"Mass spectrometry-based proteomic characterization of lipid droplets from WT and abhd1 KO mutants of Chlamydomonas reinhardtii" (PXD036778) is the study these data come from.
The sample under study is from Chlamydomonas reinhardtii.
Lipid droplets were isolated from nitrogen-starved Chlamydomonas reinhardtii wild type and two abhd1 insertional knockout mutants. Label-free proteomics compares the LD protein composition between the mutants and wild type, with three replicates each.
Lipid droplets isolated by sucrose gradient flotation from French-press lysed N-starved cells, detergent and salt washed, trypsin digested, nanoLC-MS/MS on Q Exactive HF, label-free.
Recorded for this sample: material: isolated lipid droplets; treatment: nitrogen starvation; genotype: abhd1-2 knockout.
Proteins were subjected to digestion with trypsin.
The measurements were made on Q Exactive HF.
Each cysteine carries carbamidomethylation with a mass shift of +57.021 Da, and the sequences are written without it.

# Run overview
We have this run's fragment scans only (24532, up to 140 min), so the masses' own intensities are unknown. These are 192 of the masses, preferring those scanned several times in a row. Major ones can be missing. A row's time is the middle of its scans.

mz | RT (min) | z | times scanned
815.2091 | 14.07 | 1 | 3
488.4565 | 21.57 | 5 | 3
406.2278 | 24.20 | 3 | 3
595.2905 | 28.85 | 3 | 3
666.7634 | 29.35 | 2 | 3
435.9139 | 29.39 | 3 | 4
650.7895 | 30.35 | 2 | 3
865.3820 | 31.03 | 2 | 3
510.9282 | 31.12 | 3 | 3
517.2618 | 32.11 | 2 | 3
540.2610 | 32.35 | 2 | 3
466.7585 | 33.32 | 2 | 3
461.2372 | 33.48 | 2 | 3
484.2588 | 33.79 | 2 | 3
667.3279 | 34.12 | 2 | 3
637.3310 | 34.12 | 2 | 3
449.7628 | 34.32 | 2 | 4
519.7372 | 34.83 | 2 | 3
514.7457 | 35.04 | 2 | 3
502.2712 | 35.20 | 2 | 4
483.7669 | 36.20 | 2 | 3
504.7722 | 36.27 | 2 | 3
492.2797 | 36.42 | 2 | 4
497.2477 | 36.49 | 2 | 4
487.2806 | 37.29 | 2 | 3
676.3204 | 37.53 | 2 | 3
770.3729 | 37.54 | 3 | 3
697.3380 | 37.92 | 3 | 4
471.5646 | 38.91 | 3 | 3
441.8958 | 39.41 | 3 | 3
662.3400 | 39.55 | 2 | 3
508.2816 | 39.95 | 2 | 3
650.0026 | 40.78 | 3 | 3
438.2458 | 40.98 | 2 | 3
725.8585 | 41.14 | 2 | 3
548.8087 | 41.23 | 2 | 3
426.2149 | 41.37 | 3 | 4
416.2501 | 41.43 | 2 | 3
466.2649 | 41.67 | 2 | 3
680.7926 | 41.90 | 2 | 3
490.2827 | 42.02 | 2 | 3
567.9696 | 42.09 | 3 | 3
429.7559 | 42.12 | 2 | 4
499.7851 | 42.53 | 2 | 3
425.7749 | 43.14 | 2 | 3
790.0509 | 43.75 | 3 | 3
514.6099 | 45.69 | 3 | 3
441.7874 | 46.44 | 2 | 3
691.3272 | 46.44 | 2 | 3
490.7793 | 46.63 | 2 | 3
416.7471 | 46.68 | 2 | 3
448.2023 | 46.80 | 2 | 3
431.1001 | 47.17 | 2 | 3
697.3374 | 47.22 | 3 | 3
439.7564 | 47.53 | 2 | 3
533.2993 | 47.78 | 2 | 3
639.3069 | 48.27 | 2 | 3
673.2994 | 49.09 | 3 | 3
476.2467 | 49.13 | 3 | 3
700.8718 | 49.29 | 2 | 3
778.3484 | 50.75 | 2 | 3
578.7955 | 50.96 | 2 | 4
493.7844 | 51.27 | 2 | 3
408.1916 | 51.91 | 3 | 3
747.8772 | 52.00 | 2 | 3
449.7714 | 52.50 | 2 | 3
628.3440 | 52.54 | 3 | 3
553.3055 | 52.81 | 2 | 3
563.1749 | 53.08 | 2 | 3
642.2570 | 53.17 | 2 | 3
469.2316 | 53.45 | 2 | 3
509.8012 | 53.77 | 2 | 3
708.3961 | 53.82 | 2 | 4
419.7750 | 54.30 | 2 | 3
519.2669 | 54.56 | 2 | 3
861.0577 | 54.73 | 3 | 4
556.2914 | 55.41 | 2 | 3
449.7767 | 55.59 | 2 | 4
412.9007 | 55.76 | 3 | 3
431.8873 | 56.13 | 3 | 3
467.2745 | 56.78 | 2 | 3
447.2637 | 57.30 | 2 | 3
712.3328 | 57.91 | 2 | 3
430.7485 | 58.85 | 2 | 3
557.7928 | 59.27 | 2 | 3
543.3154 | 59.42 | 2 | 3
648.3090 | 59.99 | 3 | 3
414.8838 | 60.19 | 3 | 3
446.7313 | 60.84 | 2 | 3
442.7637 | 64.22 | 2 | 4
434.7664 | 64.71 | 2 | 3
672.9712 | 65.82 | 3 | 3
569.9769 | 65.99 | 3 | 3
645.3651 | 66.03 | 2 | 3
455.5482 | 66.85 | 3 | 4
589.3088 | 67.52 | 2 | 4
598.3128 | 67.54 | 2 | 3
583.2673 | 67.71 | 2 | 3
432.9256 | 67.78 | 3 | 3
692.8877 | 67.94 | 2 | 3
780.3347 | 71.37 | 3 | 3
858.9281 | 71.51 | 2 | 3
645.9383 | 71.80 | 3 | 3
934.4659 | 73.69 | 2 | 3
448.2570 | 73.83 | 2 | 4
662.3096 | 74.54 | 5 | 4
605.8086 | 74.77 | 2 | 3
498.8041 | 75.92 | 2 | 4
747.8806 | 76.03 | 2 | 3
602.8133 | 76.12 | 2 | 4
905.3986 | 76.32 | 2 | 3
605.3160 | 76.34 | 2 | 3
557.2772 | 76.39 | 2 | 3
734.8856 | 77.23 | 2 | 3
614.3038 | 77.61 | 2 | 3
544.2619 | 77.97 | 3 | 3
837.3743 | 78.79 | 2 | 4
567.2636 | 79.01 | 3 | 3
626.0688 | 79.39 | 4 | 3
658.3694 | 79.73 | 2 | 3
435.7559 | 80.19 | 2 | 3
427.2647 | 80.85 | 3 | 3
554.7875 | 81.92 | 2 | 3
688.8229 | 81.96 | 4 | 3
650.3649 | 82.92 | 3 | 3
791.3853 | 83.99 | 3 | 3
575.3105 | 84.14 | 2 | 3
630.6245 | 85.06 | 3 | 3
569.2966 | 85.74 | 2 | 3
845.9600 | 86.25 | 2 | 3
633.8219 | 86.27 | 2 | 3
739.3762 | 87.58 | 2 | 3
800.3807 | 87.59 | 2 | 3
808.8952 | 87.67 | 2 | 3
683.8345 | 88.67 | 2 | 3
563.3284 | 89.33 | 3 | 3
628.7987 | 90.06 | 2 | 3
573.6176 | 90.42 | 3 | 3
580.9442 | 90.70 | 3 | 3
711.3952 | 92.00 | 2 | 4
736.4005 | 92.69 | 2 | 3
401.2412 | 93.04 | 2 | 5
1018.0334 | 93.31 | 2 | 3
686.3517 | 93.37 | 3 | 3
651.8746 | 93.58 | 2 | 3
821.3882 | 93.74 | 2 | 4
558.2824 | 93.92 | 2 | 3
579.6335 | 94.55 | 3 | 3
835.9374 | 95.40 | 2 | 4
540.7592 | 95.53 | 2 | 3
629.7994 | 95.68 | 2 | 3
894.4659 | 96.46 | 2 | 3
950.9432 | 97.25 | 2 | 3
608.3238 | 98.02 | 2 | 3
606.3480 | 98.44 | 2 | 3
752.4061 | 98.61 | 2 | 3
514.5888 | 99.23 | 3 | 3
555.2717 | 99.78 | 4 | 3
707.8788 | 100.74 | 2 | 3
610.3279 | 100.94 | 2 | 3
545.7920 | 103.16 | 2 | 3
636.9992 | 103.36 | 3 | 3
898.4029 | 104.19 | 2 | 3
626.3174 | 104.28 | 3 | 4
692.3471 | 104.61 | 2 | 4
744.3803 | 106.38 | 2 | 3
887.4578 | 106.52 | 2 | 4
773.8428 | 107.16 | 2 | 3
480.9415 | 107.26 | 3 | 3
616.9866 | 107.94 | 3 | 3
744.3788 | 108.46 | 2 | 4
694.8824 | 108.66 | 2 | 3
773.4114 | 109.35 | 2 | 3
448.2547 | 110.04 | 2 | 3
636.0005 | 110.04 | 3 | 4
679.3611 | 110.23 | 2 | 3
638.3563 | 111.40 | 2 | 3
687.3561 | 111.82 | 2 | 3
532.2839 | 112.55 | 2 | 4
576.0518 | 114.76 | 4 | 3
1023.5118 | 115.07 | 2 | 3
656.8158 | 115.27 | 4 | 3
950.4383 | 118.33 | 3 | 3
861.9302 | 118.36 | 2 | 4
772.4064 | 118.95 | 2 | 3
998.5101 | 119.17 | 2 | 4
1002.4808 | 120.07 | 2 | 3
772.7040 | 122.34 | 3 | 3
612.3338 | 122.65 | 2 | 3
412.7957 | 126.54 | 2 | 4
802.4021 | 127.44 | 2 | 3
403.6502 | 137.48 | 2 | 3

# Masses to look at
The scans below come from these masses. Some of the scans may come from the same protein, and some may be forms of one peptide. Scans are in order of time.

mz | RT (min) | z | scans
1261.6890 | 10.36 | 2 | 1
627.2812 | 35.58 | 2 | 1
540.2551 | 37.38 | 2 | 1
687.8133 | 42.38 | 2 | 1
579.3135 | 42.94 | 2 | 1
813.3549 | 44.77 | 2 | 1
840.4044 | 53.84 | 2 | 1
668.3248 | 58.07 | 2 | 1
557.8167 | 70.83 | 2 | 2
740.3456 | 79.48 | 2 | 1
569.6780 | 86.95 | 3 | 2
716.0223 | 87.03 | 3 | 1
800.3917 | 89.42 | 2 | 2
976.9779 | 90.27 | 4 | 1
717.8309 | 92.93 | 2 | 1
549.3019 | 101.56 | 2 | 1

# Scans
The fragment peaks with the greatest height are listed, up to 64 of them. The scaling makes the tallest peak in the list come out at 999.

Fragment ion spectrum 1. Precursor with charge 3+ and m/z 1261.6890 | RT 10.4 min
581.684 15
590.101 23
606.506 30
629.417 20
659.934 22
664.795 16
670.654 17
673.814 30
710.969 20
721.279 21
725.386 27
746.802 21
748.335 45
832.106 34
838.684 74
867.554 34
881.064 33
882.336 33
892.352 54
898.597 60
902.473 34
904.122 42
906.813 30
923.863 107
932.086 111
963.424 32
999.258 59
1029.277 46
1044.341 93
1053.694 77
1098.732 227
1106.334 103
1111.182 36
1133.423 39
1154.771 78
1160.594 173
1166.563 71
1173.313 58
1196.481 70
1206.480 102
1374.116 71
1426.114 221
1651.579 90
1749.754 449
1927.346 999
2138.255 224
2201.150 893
Proposed peptides: unidentified

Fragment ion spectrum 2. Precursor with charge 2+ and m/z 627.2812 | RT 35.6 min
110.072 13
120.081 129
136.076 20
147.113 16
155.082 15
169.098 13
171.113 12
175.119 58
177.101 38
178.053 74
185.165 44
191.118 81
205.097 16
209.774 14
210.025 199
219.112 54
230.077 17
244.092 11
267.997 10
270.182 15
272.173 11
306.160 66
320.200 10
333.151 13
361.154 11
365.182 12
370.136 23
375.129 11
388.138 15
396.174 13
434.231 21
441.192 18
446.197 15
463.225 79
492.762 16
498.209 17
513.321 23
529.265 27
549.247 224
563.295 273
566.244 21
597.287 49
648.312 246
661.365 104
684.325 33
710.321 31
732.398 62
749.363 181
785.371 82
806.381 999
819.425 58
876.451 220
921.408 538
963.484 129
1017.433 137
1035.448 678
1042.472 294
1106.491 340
Proposed peptides:
1. FANDGTVNEMR (99%)
Matched peaks:
110.072 13 n/a
120.081 129 Imm-F
136.076 20 n/a
147.113 16 n/a
155.082 15 n/a
169.098 13 n/a
171.113 12 n/a
175.119 58 y_1
177.101 38 n/a
178.053 74 n/a
185.165 44 n/a
191.118 81 a_2
205.097 16 n/a
209.774 14 n/a
210.025 199 n/a
219.112 54 b_2
230.077 17 ND internal
244.092 11 NE internal
267.997 10 n/a
270.182 15 n/a
272.173 11 n/a
306.160 66 y_2
320.200 10 n/a
333.151 13 b_3
361.154 11 n/a
365.182 12 n/a
370.136 23 n/a
375.129 11 n/a
388.138 15 n/a
396.174 13 n/a
434.231 21 n/a
441.192 18 n/a
446.197 15 n/a
463.225 79 n/a
492.762 16 n/a
498.209 17 n/a
513.321 23 n/a
529.265 27 n/a
549.247 224 y_4
563.295 273 n/a
566.244 21 n/a
597.287 49 n/a
648.312 246 y_5
661.365 104 n/a
684.325 33 n/a
710.321 31 n/a
732.398 62 n/a
749.363 181 y_6
785.371 82 n/a
806.381 999 y_7
819.425 58 n/a
876.451 220 n/a
921.408 538 y_8
963.484 129 n/a
1017.433 137 y_9-H2O
1035.448 678 y_9
1042.472 294 n/a
1106.491 340 y_10

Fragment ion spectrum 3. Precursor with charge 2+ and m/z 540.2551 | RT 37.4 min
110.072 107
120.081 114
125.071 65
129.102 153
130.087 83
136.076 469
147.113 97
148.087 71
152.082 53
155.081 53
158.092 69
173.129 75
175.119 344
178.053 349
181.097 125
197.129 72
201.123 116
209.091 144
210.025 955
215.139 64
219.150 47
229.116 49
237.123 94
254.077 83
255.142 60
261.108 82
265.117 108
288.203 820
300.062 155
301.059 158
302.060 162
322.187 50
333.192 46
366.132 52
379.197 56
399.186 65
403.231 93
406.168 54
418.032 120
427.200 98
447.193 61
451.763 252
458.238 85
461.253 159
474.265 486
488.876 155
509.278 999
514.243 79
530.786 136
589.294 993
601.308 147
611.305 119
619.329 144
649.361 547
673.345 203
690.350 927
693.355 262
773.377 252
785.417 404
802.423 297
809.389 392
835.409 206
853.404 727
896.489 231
Proposed peptides:
1. EPYTDADLR (99%)
Matched peaks:
110.072 107 n/a
120.081 114 n/a
125.071 65 n/a
129.102 153 n/a
130.087 83 n/a
136.076 469 Imm-Y
147.113 97 n/a
148.087 71 n/a
152.082 53 n/a
155.081 53 n/a
158.092 69 y_1-NH3
173.129 75 n/a
175.119 344 y_1
178.053 349 n/a
181.097 125 n/a
197.129 72 n/a
201.123 116 n/a
209.091 144 b_2-H2O
210.025 955 n/a
215.139 64 n/a
219.150 47 n/a
229.116 49 n/a
237.123 94 n/a
254.077 83 n/a
255.142 60 n/a
261.108 82 n/a
265.117 108 n/a
288.203 820 y_2
300.062 155 n/a
301.059 158 n/a
302.060 162 n/a
322.187 50 n/a
333.192 46 n/a
366.132 52 n/a
379.197 56 n/a
399.186 65 n/a
403.231 93 y_3
406.168 54 n/a
418.032 120 n/a
427.200 98 y_7 2+
447.193 61 n/a
451.763 252 n/a
458.238 85 n/a
461.253 159 n/a
474.265 486 y_4
488.876 155 n/a
509.278 999 n/a
514.243 79 n/a
530.786 136 n/a
589.294 993 y_5
601.308 147 n/a
611.305 119 n/a
619.329 144 n/a
649.361 547 n/a
673.345 203 n/a
690.350 927 y_6
693.355 262 n/a
773.377 252 n/a
785.417 404 n/a
802.423 297 n/a
809.389 392 n/a
835.409 206 y_7-H2O
853.404 727 y_7
896.489 231 n/a

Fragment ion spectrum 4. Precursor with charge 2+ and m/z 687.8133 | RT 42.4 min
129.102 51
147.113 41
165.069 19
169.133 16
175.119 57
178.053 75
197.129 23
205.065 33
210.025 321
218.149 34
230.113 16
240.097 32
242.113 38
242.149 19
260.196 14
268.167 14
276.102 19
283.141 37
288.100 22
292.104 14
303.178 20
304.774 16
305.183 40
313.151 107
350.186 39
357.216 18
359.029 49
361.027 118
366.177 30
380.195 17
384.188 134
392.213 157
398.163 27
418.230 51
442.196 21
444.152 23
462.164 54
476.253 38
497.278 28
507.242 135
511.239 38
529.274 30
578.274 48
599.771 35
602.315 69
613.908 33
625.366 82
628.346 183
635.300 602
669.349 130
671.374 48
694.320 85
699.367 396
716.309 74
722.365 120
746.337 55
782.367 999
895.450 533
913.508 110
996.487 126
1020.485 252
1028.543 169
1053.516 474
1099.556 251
Proposed peptides:
1. SSM[Oxidation]GTIFGADSSAK (99%)
Matched peaks:
129.102 51 y_1-H2O
147.113 41 y_1
165.069 19 n/a
169.133 16 n/a
175.119 57 n/a
178.053 75 n/a
197.129 23 n/a
205.065 33 M[Oxidation]G internal
210.025 321 n/a
218.149 34 y_2
230.113 16 n/a
240.097 32 n/a
242.113 38 n/a
242.149 19 n/a
260.196 14 n/a
268.167 14 n/a
276.102 19 n/a
283.141 37 n/a
288.100 22 n/a
292.104 14 n/a
303.178 20 n/a
304.774 16 n/a
305.183 40 y_3
313.151 107 n/a
350.186 39 n/a
357.216 18 n/a
359.029 49 n/a
361.027 118 n/a
366.177 30 n/a
380.195 17 n/a
384.188 134 n/a
392.213 157 y_4
398.163 27 n/a
418.230 51 n/a
442.196 21 n/a
444.152 23 n/a
462.164 54 b_5-H2O
476.253 38 n/a
497.278 28 n/a
507.242 135 y_5
511.239 38 n/a
529.274 30 n/a
578.274 48 y_6
599.771 35 n/a
602.315 69 n/a
613.908 33 n/a
625.366 82 n/a
628.346 183 n/a
635.300 602 y_7
669.349 130 n/a
671.374 48 n/a
694.320 85 n/a
699.367 396 n/a
716.309 74 n/a
722.365 120 n/a
746.337 55 n/a
782.367 999 y_8
895.450 533 y_9
913.508 110 n/a
996.487 126 y_10
1020.485 252 n/a
1028.543 169 n/a
1053.516 474 y_11
1099.556 251 n/a

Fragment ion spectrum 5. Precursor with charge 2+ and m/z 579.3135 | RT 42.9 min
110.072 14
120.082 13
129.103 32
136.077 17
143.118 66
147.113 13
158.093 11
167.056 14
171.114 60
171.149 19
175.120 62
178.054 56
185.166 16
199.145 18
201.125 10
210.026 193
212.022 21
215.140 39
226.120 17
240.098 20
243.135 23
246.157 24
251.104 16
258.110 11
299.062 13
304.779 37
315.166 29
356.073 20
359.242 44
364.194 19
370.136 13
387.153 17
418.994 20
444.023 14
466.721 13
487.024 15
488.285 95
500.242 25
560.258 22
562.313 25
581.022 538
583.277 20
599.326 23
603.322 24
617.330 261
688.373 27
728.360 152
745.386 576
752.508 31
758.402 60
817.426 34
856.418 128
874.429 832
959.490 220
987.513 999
Proposed peptides:
1. AVLEQEEIAR (99%)
Matched peaks:
110.072 14 n/a
120.082 13 n/a
129.103 32 n/a
136.077 17 n/a
143.118 66 a_2
147.113 13 n/a
158.093 11 y_1-NH3
167.056 14 n/a
171.114 60 b_2
171.149 19 n/a
175.120 62 y_1
178.054 56 n/a
185.166 16 n/a
199.145 18 n/a
201.125 10 n/a
210.026 193 n/a
212.022 21 n/a
215.140 39 LE-CO internal
226.120 17 n/a
240.098 20 EQ-H2O internal
243.135 23 LE internal
246.157 24 y_2
251.104 16 n/a
258.110 11 EQ internal
299.062 13 n/a
304.779 37 n/a
315.166 29 n/a
356.073 20 n/a
359.242 44 y_3
364.194 19 y_6-H2O 2+
370.136 13 n/a
387.153 17 EQE internal
418.994 20 n/a
444.023 14 n/a
466.721 13 n/a
487.024 15 n/a
488.285 95 y_4
500.242 25 n/a
560.258 22 n/a
562.313 25 n/a
581.022 538 n/a
583.277 20 n/a
599.326 23 n/a
603.322 24 n/a
617.330 261 y_5
688.373 27 n/a
728.360 152 y_6-NH3
745.386 576 y_6
752.508 31 n/a
758.402 60 n/a
817.426 34 n/a
856.418 128 y_7-H2O
874.429 832 y_7
959.490 220 n/a
987.513 999 y_8

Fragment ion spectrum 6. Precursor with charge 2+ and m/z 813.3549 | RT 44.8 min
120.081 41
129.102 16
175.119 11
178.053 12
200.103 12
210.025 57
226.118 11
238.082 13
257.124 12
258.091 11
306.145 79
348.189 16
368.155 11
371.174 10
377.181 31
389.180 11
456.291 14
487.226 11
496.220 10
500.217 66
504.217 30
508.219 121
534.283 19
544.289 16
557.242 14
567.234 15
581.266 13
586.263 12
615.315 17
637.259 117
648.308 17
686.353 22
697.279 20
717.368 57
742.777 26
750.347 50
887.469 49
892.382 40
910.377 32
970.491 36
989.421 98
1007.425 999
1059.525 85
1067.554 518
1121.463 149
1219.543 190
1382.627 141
Proposed peptides:
1. TGFAQNPCLECSNK (99%)
Matched peaks:
120.081 41 Imm-F
129.102 16 y_1-H2O
175.119 11 n/a
178.053 12 n/a
200.103 12 AQ internal
210.025 57 n/a
226.118 11 n/a
238.082 13 n/a
257.124 12 n/a
258.091 11 PC internal
306.145 79 b_3
348.189 16 y_3
368.155 11 n/a
371.174 10 PCL internal
377.181 31 b_4
389.180 11 n/a
456.291 14 n/a
487.226 11 b_5-H2O
496.220 10 n/a
500.217 66 PCLE internal
504.217 30 y_8 2+
508.219 121 y_4
534.283 19 n/a
544.289 16 n/a
557.242 14 n/a
567.234 15 n/a
581.266 13 n/a
586.263 12 n/a
615.315 17 n/a
637.259 117 y_5
648.308 17 n/a
686.353 22 n/a
697.279 20 n/a
717.368 57 n/a
742.777 26 n/a
750.347 50 y_6
887.469 49 n/a
892.382 40 n/a
910.377 32 y_7
970.491 36 n/a
989.421 98 y_8-H2O
1007.425 999 y_8
1059.525 85 n/a
1067.554 518 n/a
1121.463 149 y_9
1219.543 190 n/a
1382.627 141 n/a

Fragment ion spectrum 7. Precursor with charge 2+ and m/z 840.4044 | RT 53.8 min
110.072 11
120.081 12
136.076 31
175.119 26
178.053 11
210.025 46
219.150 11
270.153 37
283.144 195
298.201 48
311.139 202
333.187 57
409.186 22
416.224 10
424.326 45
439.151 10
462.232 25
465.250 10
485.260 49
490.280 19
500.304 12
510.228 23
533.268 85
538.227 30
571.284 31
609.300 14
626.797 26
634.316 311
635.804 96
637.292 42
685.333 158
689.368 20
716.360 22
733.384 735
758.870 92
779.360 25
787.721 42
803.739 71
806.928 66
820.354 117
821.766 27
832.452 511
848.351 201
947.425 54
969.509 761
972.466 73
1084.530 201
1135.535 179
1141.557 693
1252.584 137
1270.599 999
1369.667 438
Proposed peptides:
1. YFVEGDHVVTAEASR (99%)
Matched peaks:
110.072 11 Imm-H
120.081 12 Imm-F
136.076 31 Imm-Y
175.119 26 y_1
178.053 11 n/a
210.025 46 n/a
219.150 11 n/a
270.153 37 n/a
283.144 195 a_2
298.201 48 n/a
311.139 202 b_2
333.187 57 y_3
409.186 22 n/a
416.224 10 n/a
424.326 45 n/a
439.151 10 n/a
462.232 25 y_4
465.250 10 n/a
485.260 49 y_9 2+
490.280 19 n/a
500.304 12 n/a
510.228 23 n/a
533.268 85 y_5
538.227 30 n/a
571.284 31 y_11 2+
609.300 14 n/a
626.797 26 y_12-H2O 2+
634.316 311 y_6
635.804 96 y_12 2+
637.292 42 n/a
685.333 158 y_13 2+
689.368 20 n/a
716.360 22 y_7-NH3
733.384 735 y_7
758.870 92 y_14 2+
779.360 25 n/a
787.721 42 n/a
803.739 71 n/a
806.928 66 n/a
820.354 117 n/a
821.766 27 n/a
832.452 511 y_8
848.351 201 b_7
947.425 54 b_8
969.509 761 y_9
972.466 73 n/a
1084.530 201 y_10
1135.535 179 n/a
1141.557 693 y_11
1252.584 137 y_12-H2O
1270.599 999 y_12
1369.667 438 y_13

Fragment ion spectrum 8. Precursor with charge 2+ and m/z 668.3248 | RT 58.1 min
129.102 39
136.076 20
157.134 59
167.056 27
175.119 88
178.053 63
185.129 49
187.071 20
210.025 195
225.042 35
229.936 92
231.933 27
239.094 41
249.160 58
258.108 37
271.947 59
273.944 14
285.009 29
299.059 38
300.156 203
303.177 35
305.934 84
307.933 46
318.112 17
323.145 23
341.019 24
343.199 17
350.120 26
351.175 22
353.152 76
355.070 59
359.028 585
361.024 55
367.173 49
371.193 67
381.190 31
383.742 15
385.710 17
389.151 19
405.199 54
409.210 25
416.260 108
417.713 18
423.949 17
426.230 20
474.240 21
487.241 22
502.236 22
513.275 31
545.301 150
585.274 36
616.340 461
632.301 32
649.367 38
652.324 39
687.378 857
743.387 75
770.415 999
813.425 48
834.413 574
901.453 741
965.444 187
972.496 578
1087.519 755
Proposed peptides:
1. LADAMM[Oxidation]AAELQR (99%)
Matched peaks:
129.102 39 n/a
136.076 20 n/a
157.134 59 a_2
167.056 27 n/a
175.119 88 y_1
178.053 63 n/a
185.129 49 b_2
187.071 20 n/a
210.025 195 n/a
225.042 35 n/a
229.936 92 n/a
231.933 27 n/a
239.094 41 n/a
249.160 58 n/a
258.108 37 ADA internal
271.947 59 n/a
273.944 14 n/a
285.009 29 n/a
299.059 38 n/a
300.156 203 b_3
303.177 35 y_2
305.934 84 n/a
307.933 46 n/a
318.112 17 DAM internal
323.145 23 n/a
341.019 24 n/a
343.199 17 a_4
350.120 26 AMM[Oxidation] internal
351.175 22 n/a
353.152 76 n/a
355.070 59 n/a
359.028 585 n/a
361.024 55 n/a
367.173 49 n/a
371.193 67 b_4
381.190 31 n/a
383.742 15 n/a
385.710 17 y_7-CH4SO 2+
389.151 19 ADAM internal
405.199 54 n/a
409.210 25 n/a
416.260 108 y_3
417.713 18 y_7 2+
423.949 17 n/a
426.230 20 n/a
474.240 21 a_5
487.241 22 n/a
502.236 22 b_5
513.275 31 n/a
545.301 150 y_4
585.274 36 b_6-CH4SO
616.340 461 y_5
632.301 32 n/a
649.367 38 n/a
652.324 39 n/a
687.378 857 y_6
743.387 75 n/a
770.415 999 y_7-CH4SO
813.425 48 n/a
834.413 574 y_7
901.453 741 y_8-CH4SO
965.444 187 y_8
972.496 578 y_9-CH4SO
1087.519 755 y_10-CH4SO

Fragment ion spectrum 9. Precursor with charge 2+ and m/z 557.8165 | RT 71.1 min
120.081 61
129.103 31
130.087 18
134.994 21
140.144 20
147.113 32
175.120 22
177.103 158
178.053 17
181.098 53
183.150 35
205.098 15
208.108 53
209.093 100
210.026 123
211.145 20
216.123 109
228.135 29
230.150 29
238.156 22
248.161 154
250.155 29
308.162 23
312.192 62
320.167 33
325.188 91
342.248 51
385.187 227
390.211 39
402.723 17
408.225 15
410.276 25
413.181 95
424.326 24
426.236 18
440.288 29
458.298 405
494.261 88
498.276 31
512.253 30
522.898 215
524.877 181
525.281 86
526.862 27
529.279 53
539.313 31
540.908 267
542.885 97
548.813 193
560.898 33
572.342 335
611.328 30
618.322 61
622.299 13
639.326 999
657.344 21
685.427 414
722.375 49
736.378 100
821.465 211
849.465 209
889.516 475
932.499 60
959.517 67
Proposed peptides:
1. QPGFINPITK (99%)
Matched peaks:
120.081 61 Imm-F
129.103 31 y_1-H2O
130.087 18 y_1-NH3
134.994 21 n/a
140.144 20 n/a
147.113 32 y_1
175.120 22 n/a
177.103 158 GF-CO internal
178.053 17 n/a
181.098 53 n/a
183.150 35 PI-CO internal
205.098 15 GF internal
208.108 53 b_2-H2O
209.093 100 b_2-NH3
210.026 123 n/a
211.145 20 PI internal
216.123 109 n/a
228.135 29 IN internal
230.150 29 y_2-H2O
238.156 22 n/a
248.161 154 y_2
250.155 29 n/a
308.162 23 n/a
312.192 62 PIT internal
320.167 33 n/a
325.188 91 INP internal
342.248 51 n/a
385.187 227 n/a
390.211 39 n/a
402.723 17 n/a
408.225 15 n/a
410.276 25 n/a
413.181 95 b_4-NH3
424.326 24 n/a
426.236 18 NPIT internal
440.288 29 y_4-H2O
458.298 405 y_4
494.261 88 n/a
498.276 31 n/a
512.253 30 n/a
522.898 215 n/a
524.877 181 n/a
525.281 86 b_5-H2O
526.862 27 n/a
529.279 53 PGFIN internal
539.313 31 n/a
540.908 267 n/a
542.885 97 n/a
548.813 193 precursor-H2O 2+
560.898 33 n/a
572.342 335 y_5
611.328 30 n/a
618.322 61 n/a
622.299 13 n/a
639.326 999 b_6-H2O
657.344 21 n/a
685.427 414 y_6
722.375 49 n/a
736.378 100 b_7-H2O
821.465 211 n/a
849.465 209 b_8-H2O
889.516 475 y_8
932.499 60 n/a
959.517 67 n/a

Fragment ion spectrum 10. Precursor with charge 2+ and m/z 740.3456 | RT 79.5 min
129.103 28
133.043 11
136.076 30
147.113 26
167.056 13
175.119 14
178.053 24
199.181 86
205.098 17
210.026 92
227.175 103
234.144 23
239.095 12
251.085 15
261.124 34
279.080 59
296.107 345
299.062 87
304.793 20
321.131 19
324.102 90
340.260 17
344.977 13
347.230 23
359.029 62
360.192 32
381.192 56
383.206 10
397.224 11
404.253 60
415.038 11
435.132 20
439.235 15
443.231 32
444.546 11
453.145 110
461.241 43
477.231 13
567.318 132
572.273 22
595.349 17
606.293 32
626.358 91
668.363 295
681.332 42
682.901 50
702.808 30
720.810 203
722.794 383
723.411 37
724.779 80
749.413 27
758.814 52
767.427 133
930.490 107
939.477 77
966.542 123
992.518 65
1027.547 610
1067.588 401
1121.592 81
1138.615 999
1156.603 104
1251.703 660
Proposed peptides:
1. CYEPYVTYGLSK (99%)
Matched peaks:
129.103 28 y_1-H2O
133.043 11 a_1
136.076 30 Imm-Y
147.113 26 y_1
167.056 13 n/a
175.119 14 n/a
178.053 24 n/a
199.181 86 n/a
205.098 17 n/a
210.026 92 n/a
227.175 103 n/a
234.144 23 y_2
239.095 12 n/a
251.085 15 n/a
261.124 34 n/a
279.080 59 n/a
296.107 345 a_2
299.062 87 n/a
304.793 20 n/a
321.131 19 n/a
324.102 90 b_2
340.260 17 n/a
344.977 13 n/a
347.230 23 y_3
359.029 62 n/a
360.192 32 PYV internal
381.192 56 n/a
383.206 10 n/a
397.224 11 n/a
404.253 60 y_4
415.038 11 n/a
435.132 20 b_3-H2O
439.235 15 n/a
443.231 32 n/a
444.546 11 n/a
453.145 110 b_3
461.241 43 PYVT internal
477.231 13 n/a
567.318 132 y_5
572.273 22 n/a
595.349 17 n/a
606.293 32 n/a
626.358 91 n/a
668.363 295 y_6
681.332 42 n/a
682.901 50 n/a
702.808 30 n/a
720.810 203 n/a
722.794 383 n/a
723.411 37 n/a
724.779 80 n/a
749.413 27 y_7-H2O
758.814 52 n/a
767.427 133 y_7
930.490 107 y_8
939.477 77 n/a
966.542 123 n/a
992.518 65 n/a
1027.547 610 y_9
1067.588 401 n/a
1121.592 81 n/a
1138.615 999 n/a
1156.603 104 y_10
1251.703 660 n/a
Apparently also in the isolation window: ILIATTNRTFSIK (2+), giving b_2 227.175, b_3 340.260, y_5 595.349, y_8 966.542, y_9 1067.588, y_11 1251.703

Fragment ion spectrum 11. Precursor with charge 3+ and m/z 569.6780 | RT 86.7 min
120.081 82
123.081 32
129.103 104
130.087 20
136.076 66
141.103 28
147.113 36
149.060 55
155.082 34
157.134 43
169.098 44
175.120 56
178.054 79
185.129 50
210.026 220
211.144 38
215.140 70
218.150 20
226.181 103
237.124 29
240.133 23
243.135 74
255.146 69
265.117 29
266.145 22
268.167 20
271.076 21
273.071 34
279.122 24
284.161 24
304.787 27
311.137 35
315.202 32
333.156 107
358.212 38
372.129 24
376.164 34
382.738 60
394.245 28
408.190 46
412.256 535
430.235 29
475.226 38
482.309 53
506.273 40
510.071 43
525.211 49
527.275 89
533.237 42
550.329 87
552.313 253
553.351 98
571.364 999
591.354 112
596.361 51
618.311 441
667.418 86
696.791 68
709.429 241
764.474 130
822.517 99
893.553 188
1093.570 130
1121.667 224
Proposed peptides:
1. IAATTKPLFPAALPPAK (99%)
Matched peaks:
120.081 82 Imm-F
123.081 32 n/a
129.103 104 y_1-H2O
130.087 20 y_1-NH3
136.076 66 n/a
141.103 28 n/a
147.113 36 y_1
149.060 55 n/a
155.082 34 n/a
157.134 43 a_2
169.098 44 n/a
175.120 56 n/a
178.054 79 n/a
185.129 50 b_2
210.026 220 n/a
211.144 38 n/a
215.140 70 n/a
218.150 20 y_2
226.181 103 n/a
237.124 29 n/a
240.133 23 PAA internal
243.135 74 n/a
255.146 69 n/a
265.117 29 n/a
266.145 22 n/a
268.167 20 n/a
271.076 21 n/a
273.071 34 n/a
279.122 24 n/a
284.161 24 n/a
304.787 27 n/a
311.137 35 n/a
315.202 32 y_3
333.156 107 n/a
358.212 38 PLF internal
372.129 24 n/a
376.164 34 n/a
382.738 60 y_8 2+
394.245 28 y_4-H2O
408.190 46 n/a
412.256 535 y_4
430.235 29 n/a
475.226 38 n/a
482.309 53 n/a
506.273 40 n/a
510.071 43 n/a
525.211 49 n/a
527.275 89 n/a
533.237 42 n/a
550.329 87 n/a
552.313 253 n/a
553.351 98 n/a
571.364 999 n/a
591.354 112 n/a
596.361 51 n/a
618.311 441 n/a
667.418 86 y_7
696.791 68 n/a
709.429 241 n/a
764.474 130 y_8
822.517 99 n/a
893.553 188 n/a
1093.570 130 n/a
1121.667 224 y_11

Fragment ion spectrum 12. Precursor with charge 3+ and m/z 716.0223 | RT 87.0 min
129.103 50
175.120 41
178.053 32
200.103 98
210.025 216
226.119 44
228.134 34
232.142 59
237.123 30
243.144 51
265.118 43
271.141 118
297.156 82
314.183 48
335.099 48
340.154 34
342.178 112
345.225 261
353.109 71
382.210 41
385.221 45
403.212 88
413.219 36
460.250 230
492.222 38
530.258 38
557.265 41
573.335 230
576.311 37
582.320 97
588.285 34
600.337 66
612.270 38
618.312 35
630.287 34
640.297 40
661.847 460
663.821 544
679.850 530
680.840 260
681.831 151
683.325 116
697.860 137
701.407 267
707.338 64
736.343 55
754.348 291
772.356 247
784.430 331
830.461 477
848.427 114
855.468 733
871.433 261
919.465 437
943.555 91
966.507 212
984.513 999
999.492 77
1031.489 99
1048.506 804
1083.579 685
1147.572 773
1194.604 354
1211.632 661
Proposed peptides:
1. AAGAAAGSGSAVQVEAM[Oxidation]QLDLGR (99%)
Matched peaks:
129.103 50 n/a
175.120 41 y_1
178.053 32 n/a
200.103 98 b_3
210.025 216 n/a
226.119 44 n/a
228.134 34 n/a
232.142 59 y_2
237.123 30 n/a
243.144 51 a_4
265.118 43 n/a
271.141 118 b_4
297.156 82 n/a
314.183 48 a_5
335.099 48 n/a
340.154 34 n/a
342.178 112 b_5
345.225 261 y_3
353.109 71 n/a
382.210 41 n/a
385.221 45 a_6
403.212 88 n/a
413.219 36 b_6
460.250 230 y_4
492.222 38 n/a
530.258 38 n/a
557.265 41 b_8
573.335 230 y_5
576.311 37 n/a
582.320 97 n/a
588.285 34 n/a
600.337 66 n/a
612.270 38 n/a
618.312 35 n/a
630.287 34 n/a
640.297 40 n/a
661.847 460 n/a
663.821 544 n/a
679.850 530 n/a
680.840 260 n/a
681.831 151 n/a
683.325 116 n/a
697.860 137 n/a
701.407 267 y_6
707.338 64 n/a
736.343 55 n/a
754.348 291 b_11-H2O
772.356 247 b_11
784.430 331 y_7-CH4SO
830.461 477 n/a
848.427 114 y_7
855.468 733 y_8-CH4SO
871.433 261 b_12
919.465 437 y_8
943.555 91 n/a
966.507 212 n/a
984.513 999 y_9-CH4SO
999.492 77 b_13
1031.489 99 y_9-NH3
1048.506 804 y_9
1083.579 685 y_10-CH4SO
1147.572 773 y_10
1194.604 354 n/a
1211.632 661 y_11-CH4SO

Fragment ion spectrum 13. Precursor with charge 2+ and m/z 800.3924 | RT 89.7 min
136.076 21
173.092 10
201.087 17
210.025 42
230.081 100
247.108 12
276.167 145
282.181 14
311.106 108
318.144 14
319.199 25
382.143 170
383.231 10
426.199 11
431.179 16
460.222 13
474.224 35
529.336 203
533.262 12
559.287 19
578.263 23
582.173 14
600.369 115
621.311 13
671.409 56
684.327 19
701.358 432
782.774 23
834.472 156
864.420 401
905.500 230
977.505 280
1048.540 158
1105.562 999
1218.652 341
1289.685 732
Proposed peptides:
1. YM[Oxidation]ALGALYPAAADTR (99%)
Matched peaks:
136.076 21 Imm-Y
173.092 10 n/a
201.087 17 n/a
210.025 42 n/a
230.081 100 n/a
247.108 12 b_2-CH4SO
276.167 145 y_2
282.181 14 n/a
311.106 108 b_2
318.144 14 b_3-CH4SO
319.199 25 n/a
382.143 170 b_3
383.231 10 n/a
426.199 11 PAAAD internal
431.179 16 n/a
460.222 13 n/a
474.224 35 n/a
529.336 203 n/a
533.262 12 n/a
559.287 19 b_6-CH4SO
578.263 23 n/a
582.173 14 n/a
600.369 115 n/a
621.311 13 n/a
671.409 56 n/a
684.327 19 y_7-NH3
701.358 432 y_7
782.774 23 n/a
834.472 156 n/a
864.420 401 y_8
905.500 230 n/a
977.505 280 y_9
1048.540 158 y_10
1105.562 999 y_11
1218.652 341 y_12
1289.685 732 y_13

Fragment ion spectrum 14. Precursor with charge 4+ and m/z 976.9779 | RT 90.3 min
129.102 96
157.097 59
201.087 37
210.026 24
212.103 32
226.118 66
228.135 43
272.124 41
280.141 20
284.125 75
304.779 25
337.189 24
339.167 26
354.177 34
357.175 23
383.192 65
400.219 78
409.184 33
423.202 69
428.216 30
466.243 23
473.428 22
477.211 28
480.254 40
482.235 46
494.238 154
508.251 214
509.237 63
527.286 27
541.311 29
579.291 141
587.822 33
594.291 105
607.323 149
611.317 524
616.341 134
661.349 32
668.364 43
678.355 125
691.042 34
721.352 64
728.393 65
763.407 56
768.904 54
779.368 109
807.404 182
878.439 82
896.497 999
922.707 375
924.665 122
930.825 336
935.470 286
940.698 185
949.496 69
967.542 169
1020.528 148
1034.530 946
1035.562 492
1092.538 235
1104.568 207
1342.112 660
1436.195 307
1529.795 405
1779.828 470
Proposed peptides:
1. GVAEAVEAAHVPAGGPVGFETHESEQQKPQQQPGGPNAV (90%)
Matched peaks:
129.102 96 a_2
157.097 59 b_2
201.087 37 n/a
210.026 24 n/a
212.103 32 GGP internal
226.118 66 PAG internal
228.135 43 b_3
272.124 41 AEA internal
280.141 20 AAH internal
284.125 75 n/a
304.779 25 n/a
337.189 24 n/a
339.167 26 b_4-H2O
354.177 34 PQQ internal
357.175 23 b_4
383.192 65 y_4-NH3
400.219 78 y_4
409.184 33 EAAH internal
423.202 69 PGGPN internal
428.216 30 b_5
466.243 23 n/a
473.428 22 n/a
477.211 28 n/a
480.254 40 n/a
482.235 46 PQQQ internal
494.238 154 PGGPNA internal
508.251 214 n/a
509.237 63 n/a
527.286 27 b_6
541.311 29 n/a
579.291 141 PQQQP internal
587.822 33 n/a
594.291 105 y_7-NH3
607.323 149 n/a
611.317 524 y_7
616.341 134 n/a
661.349 32 n/a
668.364 43 n/a
678.355 125 n/a
691.042 34 n/a
721.352 64 n/a
728.393 65 n/a
763.407 56 n/a
768.904 54 n/a
779.368 109 y_21 3+
807.404 182 n/a
878.439 82 n/a
896.497 999 n/a
922.707 375 n/a
924.665 122 n/a
930.825 336 n/a
935.470 286 b_10
940.698 185 n/a
949.496 69 n/a
967.542 169 n/a
1020.528 148 n/a
1034.530 946 b_11
1035.562 492 n/a
1092.538 235 y_11
1104.568 207 n/a
1342.112 660 n/a
1436.195 307 y_28 2+
1529.795 405 n/a
1779.828 470 n/a

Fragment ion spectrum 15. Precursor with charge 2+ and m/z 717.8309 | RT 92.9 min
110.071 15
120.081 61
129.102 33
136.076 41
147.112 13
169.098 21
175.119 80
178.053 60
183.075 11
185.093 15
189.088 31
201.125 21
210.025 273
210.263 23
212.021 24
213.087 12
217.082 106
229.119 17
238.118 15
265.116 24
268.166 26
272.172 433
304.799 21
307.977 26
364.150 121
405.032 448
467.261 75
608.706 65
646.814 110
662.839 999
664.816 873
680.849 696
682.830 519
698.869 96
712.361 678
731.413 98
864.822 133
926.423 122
Proposed peptides:
1. SEFFPDPEVDPR (90%)
Matched peaks:
110.071 15 n/a
120.081 61 Imm-F
129.102 33 n/a
136.076 41 n/a
147.112 13 n/a
169.098 21 n/a
175.119 80 y_1
178.053 60 n/a
183.075 11 n/a
185.093 15 n/a
189.088 31 a_2
201.125 21 n/a
210.025 273 n/a
210.263 23 n/a
212.021 24 n/a
213.087 12 n/a
217.082 106 b_2
229.119 17 n/a
238.118 15 n/a
265.116 24 n/a
268.166 26 n/a
272.172 433 y_2
304.799 21 n/a
307.977 26 n/a
364.150 121 b_3
405.032 448 n/a
467.261 75 n/a
608.706 65 n/a
646.814 110 n/a
662.839 999 n/a
664.816 873 n/a
680.849 696 n/a
682.830 519 n/a
698.869 96 n/a
712.361 678 y_6
731.413 98 n/a
864.822 133 n/a
926.423 122 n/a

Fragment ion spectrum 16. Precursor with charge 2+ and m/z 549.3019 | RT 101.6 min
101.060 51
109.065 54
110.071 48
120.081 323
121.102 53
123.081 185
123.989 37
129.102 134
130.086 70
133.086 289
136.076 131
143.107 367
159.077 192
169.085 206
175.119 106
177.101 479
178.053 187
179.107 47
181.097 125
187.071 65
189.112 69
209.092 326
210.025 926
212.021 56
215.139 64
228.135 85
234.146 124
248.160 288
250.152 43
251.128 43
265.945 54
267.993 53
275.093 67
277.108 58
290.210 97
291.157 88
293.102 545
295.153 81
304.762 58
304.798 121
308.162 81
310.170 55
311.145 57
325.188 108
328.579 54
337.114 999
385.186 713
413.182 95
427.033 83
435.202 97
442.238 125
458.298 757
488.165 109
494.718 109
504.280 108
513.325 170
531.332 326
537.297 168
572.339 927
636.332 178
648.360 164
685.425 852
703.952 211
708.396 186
Relative to scan 9, this peptide measures about 17.03 Da lighter. Shared peaks include scan 9's y_2, y_4, y_5 and y_6.
Proposed peptides:
1. [Gln->pyro-Glu]-QPGFINPITK (99%)
Matched peaks:
101.060 51 n/a
109.065 54 n/a
110.071 48 n/a
120.081 323 Imm-F
121.102 53 n/a
123.081 185 n/a
123.989 37 n/a
129.102 134 y_1-H2O
130.086 70 y_1-NH3
133.086 289 n/a
136.076 131 n/a
143.107 367 n/a
159.077 192 n/a
169.085 206 n/a
175.119 106 n/a
177.101 479 n/a
178.053 187 n/a
179.107 47 n/a
181.097 125 a_2
187.071 65 n/a
189.112 69 n/a
209.092 326 b_2
210.025 926 n/a
212.021 56 n/a
215.139 64 n/a
228.135 85 n/a
234.146 124 n/a
248.160 288 y_2
250.152 43 n/a
251.128 43 n/a
265.945 54 n/a
267.993 53 n/a
275.093 67 n/a
277.108 58 n/a
290.210 97 n/a
291.157 88 n/a
293.102 545 n/a
295.153 81 n/a
304.762 58 n/a
304.798 121 n/a
308.162 81 n/a
310.170 55 n/a
311.145 57 n/a
325.188 108 INP internal
328.579 54 n/a
337.114 999 n/a
385.186 713 a_4
413.182 95 b_4
427.033 83 n/a
435.202 97 n/a
442.238 125 n/a
458.298 757 y_4
488.165 109 n/a
494.718 109 n/a
504.280 108 n/a
513.325 170 n/a
531.332 326 n/a
537.297 168 n/a
572.339 927 y_5
636.332 178 n/a
648.360 164 n/a
685.425 852 y_6
703.952 211 n/a
708.396 186 n/a

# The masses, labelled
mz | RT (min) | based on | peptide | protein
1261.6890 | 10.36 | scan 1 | unknown | -
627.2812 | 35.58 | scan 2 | FANDGTVNEMR | Amt1;1
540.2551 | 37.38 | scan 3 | EPYTDADLR | Uncharacterized protein (A0A2K3DHN3)
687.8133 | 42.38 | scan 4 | SSM[Oxidation]GTIFGADSSAK | Peptidase C14 caspase domain-containing protein (A8IRH4)
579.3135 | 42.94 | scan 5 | AVLEQEEIAR | Adenine/guanine permease AZG1 (A0A2K3DMN4)
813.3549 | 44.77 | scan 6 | TGFAQNPCLECSNK | Peptidase C14 caspase domain-containing protein (A8IRH4)
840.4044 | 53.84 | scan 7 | YFVEGDHVVTAEASR | NADH-ubiquinone oxidoreductase chain 3 (Q6V502)
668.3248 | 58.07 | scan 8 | LADAMM[Oxidation]AAELQR | Uncharacterized protein (A0A2K3DHN3)
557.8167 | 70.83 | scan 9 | QPGFINPITK | Adenine/guanine permease AZG1 (A0A2K3DMN4)
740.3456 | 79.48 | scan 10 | CYEPYVTYGLSK | Uncharacterized protein (A0A2K3DHN3)
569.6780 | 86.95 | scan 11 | IAATTKPLFPAALPPAK | Uncharacterized protein (A0A2K3DHN3)
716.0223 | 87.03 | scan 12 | AAGAAAGSGSAVQVEAM[Oxidation]QLDLGR | Uncharacterized protein (A0A2K3DHN3)
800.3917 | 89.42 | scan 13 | YM[Oxidation]ALGALYPAAADTR | Uncharacterized protein (A0A2K3DHN3)
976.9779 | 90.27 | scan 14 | GVAEAVEAAHVPAGGPVGFETHESEQQKPQQQPGGPNAV | Adenine/guanine permease AZG1 (A0A2K3DMN4)
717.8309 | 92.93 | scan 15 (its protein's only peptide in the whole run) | SEFFPDPEVDPR | Endonuclease (A0A2K3DGL6) (rests on one peptide)
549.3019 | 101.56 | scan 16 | [Gln->pyro-Glu]-QPGFINPITK | Adenine/guanine permease AZG1 (A0A2K3DMN4)

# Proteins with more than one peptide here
- Scans 3, 8, 10, 11, 12 and 13: 6 peptides of Uncharacterized protein (CHLRE_08g375350v5, A0A2K3DHN3). These scans cover residues 69-77, 122-138, 144-166, 284-307 and 423-437 of its 462 residues.
- Scans 4 and 6: 2 peptides of Peptidase C14 caspase domain-containing protein (CHLRE_03g184700v5, A8IRH4). These scans cover residues 217-230 and 387-400 of its 409 residues.
- Scans 5, 9, 14 and 16: 3 peptides of Adenine/guanine permease AZG1 (CHLRE_06g260700v5, A0A2K3DMN4). These scans cover residues 409-418, 581-590 and 630-668 of its 668 residues.